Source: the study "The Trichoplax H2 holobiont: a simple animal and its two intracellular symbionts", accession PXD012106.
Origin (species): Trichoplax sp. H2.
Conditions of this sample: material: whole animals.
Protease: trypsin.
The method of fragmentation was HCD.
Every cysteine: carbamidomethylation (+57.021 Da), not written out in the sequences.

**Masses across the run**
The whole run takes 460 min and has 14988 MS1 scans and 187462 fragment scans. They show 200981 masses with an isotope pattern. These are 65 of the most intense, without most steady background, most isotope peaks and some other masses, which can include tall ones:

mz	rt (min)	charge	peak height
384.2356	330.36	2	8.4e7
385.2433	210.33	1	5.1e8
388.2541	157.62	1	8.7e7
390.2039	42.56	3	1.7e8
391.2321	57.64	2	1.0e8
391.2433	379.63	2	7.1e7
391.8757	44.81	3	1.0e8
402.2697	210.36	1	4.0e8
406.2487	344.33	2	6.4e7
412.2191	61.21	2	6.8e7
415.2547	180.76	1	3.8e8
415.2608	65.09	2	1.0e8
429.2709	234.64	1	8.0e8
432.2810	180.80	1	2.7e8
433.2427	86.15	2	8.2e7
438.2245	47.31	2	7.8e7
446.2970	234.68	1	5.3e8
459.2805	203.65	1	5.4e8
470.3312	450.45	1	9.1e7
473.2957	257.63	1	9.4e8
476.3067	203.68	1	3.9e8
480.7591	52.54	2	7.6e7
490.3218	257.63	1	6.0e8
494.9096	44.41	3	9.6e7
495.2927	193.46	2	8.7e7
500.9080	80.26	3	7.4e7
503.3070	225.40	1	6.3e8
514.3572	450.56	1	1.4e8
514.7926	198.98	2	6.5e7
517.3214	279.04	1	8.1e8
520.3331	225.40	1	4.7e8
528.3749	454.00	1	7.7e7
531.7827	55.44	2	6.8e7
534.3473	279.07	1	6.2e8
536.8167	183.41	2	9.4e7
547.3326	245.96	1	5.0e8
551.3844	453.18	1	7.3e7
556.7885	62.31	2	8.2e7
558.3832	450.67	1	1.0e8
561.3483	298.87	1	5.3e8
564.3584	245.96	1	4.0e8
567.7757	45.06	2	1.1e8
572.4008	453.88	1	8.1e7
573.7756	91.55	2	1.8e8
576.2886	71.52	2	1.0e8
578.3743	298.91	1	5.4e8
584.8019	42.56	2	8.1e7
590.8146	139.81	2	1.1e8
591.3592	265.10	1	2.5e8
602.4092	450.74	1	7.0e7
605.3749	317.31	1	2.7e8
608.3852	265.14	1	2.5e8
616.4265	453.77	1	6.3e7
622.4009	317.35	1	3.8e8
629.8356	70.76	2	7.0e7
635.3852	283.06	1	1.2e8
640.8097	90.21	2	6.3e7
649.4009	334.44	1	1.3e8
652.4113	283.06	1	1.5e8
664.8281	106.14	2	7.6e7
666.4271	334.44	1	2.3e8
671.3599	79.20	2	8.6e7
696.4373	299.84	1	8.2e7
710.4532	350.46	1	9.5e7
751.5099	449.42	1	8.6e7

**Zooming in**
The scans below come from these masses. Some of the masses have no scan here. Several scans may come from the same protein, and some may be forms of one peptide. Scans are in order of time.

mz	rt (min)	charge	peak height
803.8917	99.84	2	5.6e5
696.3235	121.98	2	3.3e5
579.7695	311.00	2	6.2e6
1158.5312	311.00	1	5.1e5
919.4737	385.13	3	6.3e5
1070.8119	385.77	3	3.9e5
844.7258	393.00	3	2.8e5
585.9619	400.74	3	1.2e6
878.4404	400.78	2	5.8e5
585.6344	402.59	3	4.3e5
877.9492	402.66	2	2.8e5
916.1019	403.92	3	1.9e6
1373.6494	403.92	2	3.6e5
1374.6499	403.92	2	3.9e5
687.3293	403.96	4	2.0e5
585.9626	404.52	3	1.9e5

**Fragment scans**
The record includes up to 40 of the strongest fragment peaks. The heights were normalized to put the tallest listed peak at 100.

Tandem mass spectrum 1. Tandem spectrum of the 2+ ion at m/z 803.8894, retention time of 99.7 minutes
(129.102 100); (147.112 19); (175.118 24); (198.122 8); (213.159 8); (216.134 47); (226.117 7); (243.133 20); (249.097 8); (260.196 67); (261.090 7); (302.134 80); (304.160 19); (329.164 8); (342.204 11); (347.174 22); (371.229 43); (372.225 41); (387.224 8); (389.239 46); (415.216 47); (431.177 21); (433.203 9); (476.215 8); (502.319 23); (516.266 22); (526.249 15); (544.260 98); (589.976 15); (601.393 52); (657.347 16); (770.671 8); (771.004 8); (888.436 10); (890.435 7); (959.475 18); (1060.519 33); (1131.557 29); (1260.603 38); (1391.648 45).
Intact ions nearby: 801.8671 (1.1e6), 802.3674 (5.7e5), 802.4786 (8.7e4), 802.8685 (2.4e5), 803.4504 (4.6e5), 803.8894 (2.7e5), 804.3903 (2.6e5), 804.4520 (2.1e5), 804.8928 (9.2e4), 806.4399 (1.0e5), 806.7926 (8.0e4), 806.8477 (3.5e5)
Peptide candidates:
- SKMEATANELVEER	confident, 99%
Protein: Malate dehydrogenase (TRIADDRAFT_63987, B3S0L5, Trichoplax adhaerens)
Labelled peaks:
ion	m/z
y1	175.12
b2-H2O	198.12
b2	216.13
EAT internal	302.13
y2	304.16
b3-H2O	329.16
ELV internal	342.20
b3	347.17
y3	433.20
b4	476.22
y7	888.44
y8	959.48
y9	1060.52
y10	1131.56
y11	1260.60
y12	1391.65

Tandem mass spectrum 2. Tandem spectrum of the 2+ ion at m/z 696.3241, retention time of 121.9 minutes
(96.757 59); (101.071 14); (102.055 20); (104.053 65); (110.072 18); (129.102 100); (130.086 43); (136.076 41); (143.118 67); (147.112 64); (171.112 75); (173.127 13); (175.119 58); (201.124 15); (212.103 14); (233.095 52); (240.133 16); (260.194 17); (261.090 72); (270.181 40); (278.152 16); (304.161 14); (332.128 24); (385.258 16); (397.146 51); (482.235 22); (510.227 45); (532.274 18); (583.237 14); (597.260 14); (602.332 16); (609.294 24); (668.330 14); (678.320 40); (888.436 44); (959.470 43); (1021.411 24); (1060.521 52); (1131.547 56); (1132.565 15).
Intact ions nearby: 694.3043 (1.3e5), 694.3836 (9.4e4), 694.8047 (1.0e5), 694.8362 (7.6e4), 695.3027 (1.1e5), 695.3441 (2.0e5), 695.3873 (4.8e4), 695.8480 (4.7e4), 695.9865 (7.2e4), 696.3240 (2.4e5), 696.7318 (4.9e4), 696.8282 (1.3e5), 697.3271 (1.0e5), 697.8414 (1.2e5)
Compared with scan 1, the neutral mass is about 215.13 Da lighter. The peaks in common include that scan's y1, y2, y7, y8, y9 and y10. Moved by the same mass: that scan's b4 to 261.09 (b2 here).
Peptide candidates:
- MEATANELVEER	confident, 99%
Protein: Malate dehydrogenase (TRIADDRAFT_63987, B3S0L5, Trichoplax adhaerens)
Labelled peaks:
ion	m/z
imm E	102.06
imm M	104.05
y1	175.12
a2	233.10
b2	261.09
y2	304.16
b3	332.13
y4	532.27
y7	888.44
y8	959.47
y9	1060.52
y10	1131.55

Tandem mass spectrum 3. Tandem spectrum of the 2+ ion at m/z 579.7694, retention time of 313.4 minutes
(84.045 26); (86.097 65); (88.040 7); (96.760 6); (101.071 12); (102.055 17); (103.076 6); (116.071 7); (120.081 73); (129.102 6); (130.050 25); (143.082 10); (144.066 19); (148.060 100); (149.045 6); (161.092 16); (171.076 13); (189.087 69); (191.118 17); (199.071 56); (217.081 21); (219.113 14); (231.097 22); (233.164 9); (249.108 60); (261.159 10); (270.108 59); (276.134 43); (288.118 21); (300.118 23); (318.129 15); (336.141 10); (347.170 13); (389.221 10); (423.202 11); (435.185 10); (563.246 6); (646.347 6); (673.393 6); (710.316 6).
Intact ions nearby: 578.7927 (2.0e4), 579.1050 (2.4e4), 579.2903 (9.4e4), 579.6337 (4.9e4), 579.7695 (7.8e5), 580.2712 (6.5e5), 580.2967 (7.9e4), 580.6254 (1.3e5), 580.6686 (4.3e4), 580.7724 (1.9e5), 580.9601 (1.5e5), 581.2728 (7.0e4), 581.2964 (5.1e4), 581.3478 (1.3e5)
Peptide candidates:
- DTAFQFLSTE	confident, 99%
Protein: Malate dehydrogenase (TRIADDRAFT_63987, B3S0L5, Trichoplax adhaerens)
Labelled peaks:
ion	m/z
imm E-H2O	84.05
imm L/I	86.10
a1	88.04
imm Q	101.07
imm E	102.06
imm F	120.08
y1-H2O	130.05
y1	148.06
a2	189.09
AF-CO internal	191.12
b2-H2O	199.07
b2	217.08
AF internal	219.11
y2-H2O	231.10
FL-CO internal	233.16
y2	249.11
FL internal	261.16
b3-H2O	270.11
FQ internal	276.13
b3	288.12
y3-H2O	318.13
y3	336.14
AFQ internal	347.17
QFL internal	389.22
FQF internal	423.20
b4	435.19
b5	563.25
b6	710.32

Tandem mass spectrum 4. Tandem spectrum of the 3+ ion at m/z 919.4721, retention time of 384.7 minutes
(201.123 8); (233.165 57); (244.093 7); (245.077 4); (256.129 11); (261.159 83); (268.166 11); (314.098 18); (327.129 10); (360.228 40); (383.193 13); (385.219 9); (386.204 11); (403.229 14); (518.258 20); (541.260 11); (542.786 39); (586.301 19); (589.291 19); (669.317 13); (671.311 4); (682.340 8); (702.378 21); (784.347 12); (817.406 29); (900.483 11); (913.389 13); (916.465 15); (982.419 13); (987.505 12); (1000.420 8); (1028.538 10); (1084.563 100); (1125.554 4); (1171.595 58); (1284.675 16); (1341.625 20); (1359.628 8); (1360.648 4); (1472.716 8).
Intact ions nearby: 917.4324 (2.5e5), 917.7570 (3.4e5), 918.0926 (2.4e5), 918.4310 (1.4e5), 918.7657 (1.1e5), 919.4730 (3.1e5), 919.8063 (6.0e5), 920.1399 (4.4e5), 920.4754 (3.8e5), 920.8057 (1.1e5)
Peptide candidates:
- FIVPNDTIQDESLLSPAVDLADQQK	confident, 99%
Protein: Radial spokehead-like protein (TRIADDRAFT_61253, B3SAG7, Trichoplax adhaerens)
Labelled peaks:
ion	m/z
SL internal	201.12
a2	233.17
QD internal	244.09
DE internal	245.08
SPA internal	256.13
b2	261.16
PAV internal	268.17
PND internal	327.13
b3	360.23
PAVD internal	383.19
y3-H2O	385.22
y3-NH3	386.20
y3	403.23
y4	518.26
PNDTI internal	541.26
y10^2	542.79
y11^2	586.30
y5	589.29
b6-NH3	669.32
y6	702.38
y7	817.41
b8	900.48
y8	916.47
y9	987.51
b9	1028.54
y10	1084.56
b10-H2O	1125.55
y11	1171.60
y12	1284.68
b12-H2O	1341.63
b12	1359.63
b13	1472.72

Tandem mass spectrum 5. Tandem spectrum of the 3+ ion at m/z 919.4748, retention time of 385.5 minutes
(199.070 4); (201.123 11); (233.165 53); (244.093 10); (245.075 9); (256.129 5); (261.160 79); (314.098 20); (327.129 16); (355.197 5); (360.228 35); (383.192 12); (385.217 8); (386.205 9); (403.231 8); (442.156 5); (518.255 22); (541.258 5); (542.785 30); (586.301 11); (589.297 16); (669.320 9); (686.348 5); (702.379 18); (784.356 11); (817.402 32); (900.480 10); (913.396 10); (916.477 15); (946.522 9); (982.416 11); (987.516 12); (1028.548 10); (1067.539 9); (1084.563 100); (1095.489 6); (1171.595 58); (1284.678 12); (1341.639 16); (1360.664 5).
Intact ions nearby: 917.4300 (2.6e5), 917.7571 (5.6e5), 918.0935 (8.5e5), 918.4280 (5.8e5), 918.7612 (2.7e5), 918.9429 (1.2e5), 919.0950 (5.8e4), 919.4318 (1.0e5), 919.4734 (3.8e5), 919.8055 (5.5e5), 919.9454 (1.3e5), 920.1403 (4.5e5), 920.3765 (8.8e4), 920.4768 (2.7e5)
The same precursor as scan 4. Shared peaks include that scan's y7, y8, y9, y10, y10^2, y11, y11^2 and y12.
Peptide candidates:
- FIVPNDTIQDESLLSPAVDLADQQK	confident, 99%
Protein: Radial spokehead-like protein (TRIADDRAFT_61253, B3SAG7, Trichoplax adhaerens)
Labelled peaks:
ion	m/z
SL internal	201.12
a2	233.17
QD internal	244.09
DE internal	245.08
SPA internal	256.13
b2	261.16
PND internal	327.13
SPAV internal	355.20
b3	360.23
PAVD internal	383.19
y3-H2O	385.22
y3-NH3	386.21
y3	403.23
y4	518.26
PNDTI internal	541.26
y10^2	542.79
y11^2	586.30
y5	589.30
b6-NH3	669.32
b6	686.35
y6	702.38
y7	817.40
b8	900.48
y8	916.48
y9	987.52
b9	1028.55
y10-NH3	1067.54
y10	1084.56
y11	1171.60
y12	1284.68
b12-H2O	1341.64

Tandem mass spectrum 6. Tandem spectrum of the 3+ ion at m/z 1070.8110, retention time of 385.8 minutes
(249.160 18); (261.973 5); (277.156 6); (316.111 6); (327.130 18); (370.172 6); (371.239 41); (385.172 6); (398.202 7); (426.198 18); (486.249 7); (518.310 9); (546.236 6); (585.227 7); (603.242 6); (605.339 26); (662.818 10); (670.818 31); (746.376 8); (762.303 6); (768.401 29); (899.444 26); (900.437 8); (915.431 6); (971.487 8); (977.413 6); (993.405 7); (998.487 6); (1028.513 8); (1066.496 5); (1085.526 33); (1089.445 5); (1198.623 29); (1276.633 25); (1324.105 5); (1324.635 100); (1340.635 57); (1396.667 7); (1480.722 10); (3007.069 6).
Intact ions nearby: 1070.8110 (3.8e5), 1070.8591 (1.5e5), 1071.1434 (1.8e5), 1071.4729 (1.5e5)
Peptide candidates:
- EGEWTSM[Oxidation]GVISDGNSYGVPDNVMYSFPVR as its M+1 isotope	probable, 85%
Protein: Malate dehydrogenase (TRIADDRAFT_63987, B3S0L5, Trichoplax adhaerens)
Labelled peaks:
ion	m/z
b3	316.11
PDN internal	327.13
y3	371.24
VPDN internal	426.20
y4	518.31
b5-H2O	585.23
b5	603.24
y5	605.34
y11^2	662.82
y6	768.40
y7	899.44
b9	993.41
y11	1324.64
y13	1480.72

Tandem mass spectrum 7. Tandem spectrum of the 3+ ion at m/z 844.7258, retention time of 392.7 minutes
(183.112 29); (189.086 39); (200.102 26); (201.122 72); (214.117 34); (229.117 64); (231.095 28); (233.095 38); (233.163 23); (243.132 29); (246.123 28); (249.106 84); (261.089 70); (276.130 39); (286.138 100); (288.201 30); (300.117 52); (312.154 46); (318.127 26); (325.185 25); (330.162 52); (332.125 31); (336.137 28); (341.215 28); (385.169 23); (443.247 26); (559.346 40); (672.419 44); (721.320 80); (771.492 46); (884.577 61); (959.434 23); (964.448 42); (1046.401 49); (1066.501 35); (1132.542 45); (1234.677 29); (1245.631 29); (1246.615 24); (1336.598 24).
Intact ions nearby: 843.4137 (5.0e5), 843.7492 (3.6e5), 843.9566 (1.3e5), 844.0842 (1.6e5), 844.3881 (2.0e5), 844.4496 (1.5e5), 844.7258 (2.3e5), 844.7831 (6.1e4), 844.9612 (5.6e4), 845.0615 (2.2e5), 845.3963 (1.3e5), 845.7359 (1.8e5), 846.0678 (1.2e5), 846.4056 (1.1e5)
Peptide candidates:
- MEATANELVEERDTAFQFLSTE as its M+1 isotope	possible, 60%
Protein: Malate dehydrogenase (TRIADDRAFT_63987, B3S0L5, Trichoplax adhaerens), if the peptide is right
Labelled peaks:
ion	m/z
y2-H2O	231.10
a2	233.10
y2	249.11
b2	261.09
y3-H2O	318.13
b3	332.13
y3	336.14
b9	959.43

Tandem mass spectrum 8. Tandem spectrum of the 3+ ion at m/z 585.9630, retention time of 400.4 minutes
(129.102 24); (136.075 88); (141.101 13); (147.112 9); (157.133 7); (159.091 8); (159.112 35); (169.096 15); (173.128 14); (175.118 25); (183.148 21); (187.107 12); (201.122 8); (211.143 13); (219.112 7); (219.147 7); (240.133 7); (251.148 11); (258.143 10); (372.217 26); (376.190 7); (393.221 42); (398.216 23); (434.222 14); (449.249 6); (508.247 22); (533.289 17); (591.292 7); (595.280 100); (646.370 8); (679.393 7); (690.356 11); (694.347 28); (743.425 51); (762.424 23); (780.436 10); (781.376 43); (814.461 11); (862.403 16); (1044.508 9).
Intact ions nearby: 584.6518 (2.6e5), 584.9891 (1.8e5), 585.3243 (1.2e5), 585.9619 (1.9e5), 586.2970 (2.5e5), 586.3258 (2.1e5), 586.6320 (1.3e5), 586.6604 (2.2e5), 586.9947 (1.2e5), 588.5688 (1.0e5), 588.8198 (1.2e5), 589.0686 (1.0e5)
Peptide candidates:
- KWEFVN[Deamidated]GLSVSDFAR	probable, 95%
Protein: Malate dehydrogenase (TRIADDRAFT_63987, B3S0L5, Trichoplax adhaerens)
Labelled peaks:
ion	m/z
imm W	159.09
y1	175.12
GLS-H2O internal	240.13
GLS internal	258.14
y3	393.22
y4	508.25
b4	591.29
y5	595.28
b5	690.36
y6	694.35
y7	781.38
b7	862.40
b9-H2O	1044.51

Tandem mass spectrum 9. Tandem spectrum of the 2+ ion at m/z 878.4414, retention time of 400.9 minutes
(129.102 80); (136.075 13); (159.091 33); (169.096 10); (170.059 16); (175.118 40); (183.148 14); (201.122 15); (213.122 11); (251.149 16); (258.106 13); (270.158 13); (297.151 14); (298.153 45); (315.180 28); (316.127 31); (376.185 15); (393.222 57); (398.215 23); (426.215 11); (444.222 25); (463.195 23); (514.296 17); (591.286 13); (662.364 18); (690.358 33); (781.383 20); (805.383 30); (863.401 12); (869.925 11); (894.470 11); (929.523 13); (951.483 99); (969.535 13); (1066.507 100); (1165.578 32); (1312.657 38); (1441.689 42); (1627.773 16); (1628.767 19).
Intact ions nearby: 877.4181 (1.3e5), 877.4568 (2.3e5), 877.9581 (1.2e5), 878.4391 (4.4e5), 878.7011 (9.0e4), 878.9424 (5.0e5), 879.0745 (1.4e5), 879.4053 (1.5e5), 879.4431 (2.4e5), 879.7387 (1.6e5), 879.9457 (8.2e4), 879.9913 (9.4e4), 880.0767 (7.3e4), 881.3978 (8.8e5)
The same neutral mass as scan 8, at another charge and at about the same time. Shared peaks include that scan's b4, b5, y1, y3 and y7.
Peptide candidates:
- KWEFVN[Deamidated]GLSVSDFAR	confident, 99%
Protein: Malate dehydrogenase (TRIADDRAFT_63987, B3S0L5, Trichoplax adhaerens)
Labelled peaks:
ion	m/z
imm W	159.09
y1	175.12
LS internal	201.12
b2-NH3	298.15
b2	315.18
WE internal	316.13
EFV internal	376.19
y3	393.22
b3-H2O	426.22
b3	444.22
WEF internal	463.20
b4	591.29
a5	662.36
b5	690.36
y7	781.38
b6	805.38
prec-NH3^2	869.93
y8	894.47
y9	951.48
y10	1066.51
y11	1165.58
y12	1312.66
y13	1441.69
y14	1627.77
y14 M+1	1628.77

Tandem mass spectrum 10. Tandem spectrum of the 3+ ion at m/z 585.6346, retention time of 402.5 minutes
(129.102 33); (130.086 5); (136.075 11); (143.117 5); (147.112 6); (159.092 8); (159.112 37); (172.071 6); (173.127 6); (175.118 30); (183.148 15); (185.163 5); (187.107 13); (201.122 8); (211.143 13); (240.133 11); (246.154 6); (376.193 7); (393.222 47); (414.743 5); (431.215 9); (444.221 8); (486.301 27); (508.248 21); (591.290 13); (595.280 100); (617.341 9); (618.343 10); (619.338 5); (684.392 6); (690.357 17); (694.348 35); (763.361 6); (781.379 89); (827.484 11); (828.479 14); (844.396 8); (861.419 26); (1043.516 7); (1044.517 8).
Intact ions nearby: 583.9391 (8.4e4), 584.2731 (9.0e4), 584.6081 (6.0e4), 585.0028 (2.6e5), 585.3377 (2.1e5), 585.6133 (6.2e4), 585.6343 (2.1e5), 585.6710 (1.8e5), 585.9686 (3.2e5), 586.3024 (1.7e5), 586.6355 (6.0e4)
Against scan 8, this peptide measures about 0.99 Da lighter. The peaks in common include scan 8's b4, b5, y1, y3, y4, y5, y6 and y7. Shifted by that mass: scan 8's b7 to 861.42.
Peptide candidates:
- KWEFVNGLSVSDFAR	confident, 99%
Protein: Malate dehydrogenase (TRIADDRAFT_63987, B3S0L5, Trichoplax adhaerens)
Labelled peaks:
ion	m/z
imm W	159.09
SV-CO internal	159.11
NG internal	172.07
LS-CO internal	173.13
y1	175.12
SV internal	187.11
LS internal	201.12
y2	246.15
y3-NH3	376.19
y3	393.22
b7^2	431.22
b3	444.22
y4	508.25
b4	591.29
y5	595.28
b5	690.36
y6	694.35
y7	781.38
b7-NH3	844.40
b7	861.42
b9-H2O	1043.52
b9-NH3	1044.52

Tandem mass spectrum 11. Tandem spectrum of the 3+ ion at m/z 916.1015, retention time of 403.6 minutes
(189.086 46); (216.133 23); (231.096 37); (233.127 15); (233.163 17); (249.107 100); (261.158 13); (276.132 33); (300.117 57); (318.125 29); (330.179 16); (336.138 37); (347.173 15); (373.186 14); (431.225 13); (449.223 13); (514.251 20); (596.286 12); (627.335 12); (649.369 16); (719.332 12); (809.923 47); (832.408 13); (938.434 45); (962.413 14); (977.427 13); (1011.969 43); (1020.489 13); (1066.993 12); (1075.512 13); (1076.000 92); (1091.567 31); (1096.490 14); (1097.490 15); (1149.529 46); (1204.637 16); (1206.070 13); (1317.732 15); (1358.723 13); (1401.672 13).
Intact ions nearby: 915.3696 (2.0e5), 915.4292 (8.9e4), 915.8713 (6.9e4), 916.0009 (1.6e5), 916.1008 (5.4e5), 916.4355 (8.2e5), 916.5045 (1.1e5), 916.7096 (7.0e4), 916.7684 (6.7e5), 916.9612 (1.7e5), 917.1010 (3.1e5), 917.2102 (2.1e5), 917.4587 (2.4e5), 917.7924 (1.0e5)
Peptide candidates:
- SKMEATANELVEERDTAFQFLSTE	probable, 90%
Protein: Malate dehydrogenase (TRIADDRAFT_63987, B3S0L5, Trichoplax adhaerens)
Labelled peaks:
ion	m/z
ST internal	189.09
b2	216.13
y2-H2O	231.10
FL-CO internal	233.16
y2	249.11
FL internal	261.16
FQ internal	276.13
y3-H2O	318.13
y3	336.14
b3	347.17
y4	449.22
y5	596.29
b7	719.33
b17^2	938.43
b9	962.41
b18^2	1011.97
b19-H2O^2	1066.99
b10	1075.51
b19^2	1076.00
b20^2	1149.53
b21^2	1206.07

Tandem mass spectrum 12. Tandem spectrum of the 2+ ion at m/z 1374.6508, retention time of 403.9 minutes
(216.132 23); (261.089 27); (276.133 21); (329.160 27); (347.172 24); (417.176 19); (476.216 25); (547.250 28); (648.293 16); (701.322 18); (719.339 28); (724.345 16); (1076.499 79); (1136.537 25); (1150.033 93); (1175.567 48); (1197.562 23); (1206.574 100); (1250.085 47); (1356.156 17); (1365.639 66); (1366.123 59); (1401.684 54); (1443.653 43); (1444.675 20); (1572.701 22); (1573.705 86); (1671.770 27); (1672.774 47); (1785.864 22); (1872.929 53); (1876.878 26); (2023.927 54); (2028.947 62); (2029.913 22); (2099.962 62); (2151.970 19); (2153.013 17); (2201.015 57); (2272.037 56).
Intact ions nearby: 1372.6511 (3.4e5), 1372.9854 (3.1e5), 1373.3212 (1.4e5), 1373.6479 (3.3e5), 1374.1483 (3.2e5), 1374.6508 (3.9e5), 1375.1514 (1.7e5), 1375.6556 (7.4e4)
Peptide candidates:
- SKMEATAN[Deamidated]ELVEERDTAFQFLSTE as its M+1 isotope	probable, 90%
Protein: Malate dehydrogenase (TRIADDRAFT_63987, B3S0L5, Trichoplax adhaerens)
Labelled peaks:
ion	m/z
b2	216.13
ME internal	261.09
FQ internal	276.13
b3-H2O	329.16
b3	347.17
b4	476.22
b5	547.25
b6	648.29
b7-H2O	701.32
b7	719.34
y6	724.35
b10	1076.50
y20^2	1136.54
b20^2	1150.03
b11	1175.57
b21-H2O^2	1197.56
b21^2	1206.57
b22^2	1250.09
prec-NH3^2	1365.64
y12	1443.65
y13	1572.70
y13 M+1	1573.71
y14	1671.77
y14 M+1	1672.77
b17	1876.88
b18	2023.93
y17	2028.95
y18	2099.96
b19	2151.97
y19	2201.02
y20	2272.04

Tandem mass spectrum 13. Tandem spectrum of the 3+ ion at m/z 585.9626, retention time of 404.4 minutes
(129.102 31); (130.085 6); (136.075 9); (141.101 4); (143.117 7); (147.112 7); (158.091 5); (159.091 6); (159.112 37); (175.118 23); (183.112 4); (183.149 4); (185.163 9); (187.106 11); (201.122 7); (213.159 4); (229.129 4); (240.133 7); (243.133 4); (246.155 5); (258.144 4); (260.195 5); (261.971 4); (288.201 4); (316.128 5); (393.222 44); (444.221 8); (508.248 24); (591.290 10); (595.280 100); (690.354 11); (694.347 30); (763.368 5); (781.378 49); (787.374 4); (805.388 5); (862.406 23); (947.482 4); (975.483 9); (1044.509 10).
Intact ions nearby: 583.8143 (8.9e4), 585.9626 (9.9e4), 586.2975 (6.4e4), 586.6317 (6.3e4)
Same precursor as scan 8, but 4 min later. Recurring here: that scan's b5, b7, y1, y3, y4, y5, y6 and y7.
Peptide candidates:
- KWEFVN[Deamidated]GLSVSDFAR	confident, 98%
Protein: Malate dehydrogenase (TRIADDRAFT_63987, B3S0L5, Trichoplax adhaerens)
Labelled peaks:
ion	m/z
y1-NH3	158.09
imm W	159.09
SV-CO internal	159.11
y1	175.12
LS-H2O internal	183.11
SV internal	187.11
LS internal	201.12
y2-NH3	229.13
GLS-H2O internal	240.13
y2	246.16
GLS internal	258.14
WE internal	316.13
y3	393.22
b3	444.22
y4	508.25
b4	591.29
y5	595.28
b5	690.35
y6	694.35
y7-H2O	763.37
y7	781.38
b6-H2O	787.37
b6	805.39
b7	862.41
b8	975.48
b9-H2O	1044.51

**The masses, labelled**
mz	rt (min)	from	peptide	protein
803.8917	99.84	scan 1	SKMEATANELVEER	Malate dehydrogenase (B3S0L5)
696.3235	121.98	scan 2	MEATANELVEER	Malate dehydrogenase (B3S0L5)
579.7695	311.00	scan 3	DTAFQFLSTE	Malate dehydrogenase (B3S0L5)
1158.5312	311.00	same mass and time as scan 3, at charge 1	DTAFQFLSTE	Malate dehydrogenase (B3S0L5)
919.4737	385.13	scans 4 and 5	FIVPNDTIQDESLLSPAVDLADQQK	Radial spokehead-like protein (B3SAG7)
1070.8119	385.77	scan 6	EGEWTSM[Oxidation]GVISDGNSYGVPDNVMYSFPVR as its M+1 isotope	Malate dehydrogenase (B3S0L5)
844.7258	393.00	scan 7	MEATANELVEERDTAFQFLSTE as its M+1 isotope (uncertain)	Malate dehydrogenase (B3S0L5), if the peptide is right
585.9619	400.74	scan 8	KWEFVN[Deamidated]GLSVSDFAR	Malate dehydrogenase (B3S0L5)
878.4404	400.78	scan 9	KWEFVN[Deamidated]GLSVSDFAR	Malate dehydrogenase (B3S0L5)
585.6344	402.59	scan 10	KWEFVNGLSVSDFAR	Malate dehydrogenase (B3S0L5)
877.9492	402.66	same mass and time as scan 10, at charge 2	KWEFVNGLSVSDFAR	Malate dehydrogenase (B3S0L5)
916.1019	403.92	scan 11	SKMEATANELVEERDTAFQFLSTE	Malate dehydrogenase (B3S0L5)
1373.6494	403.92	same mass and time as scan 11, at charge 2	SKMEATANELVEERDTAFQFLSTE	Malate dehydrogenase (B3S0L5)
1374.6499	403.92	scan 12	SKMEATAN[Deamidated]ELVEERDTAFQFLSTE as its M+1 isotope	Malate dehydrogenase (B3S0L5)
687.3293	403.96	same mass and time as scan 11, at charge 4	SKMEATANELVEERDTAFQFLSTE	Malate dehydrogenase (B3S0L5)
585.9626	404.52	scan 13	KWEFVN[Deamidated]GLSVSDFAR	Malate dehydrogenase (B3S0L5)

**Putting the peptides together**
- Scans 1, 2, 3, 6, 8, 9, 10, 11, 12 and 13: 6 peptides of Malate dehydrogenase (TRIADDRAFT_63987, B3S0L5, Trichoplax adhaerens). These scans cover residues 314-342 and 347-385 of its 385 residues. Scan 7 may belong here too.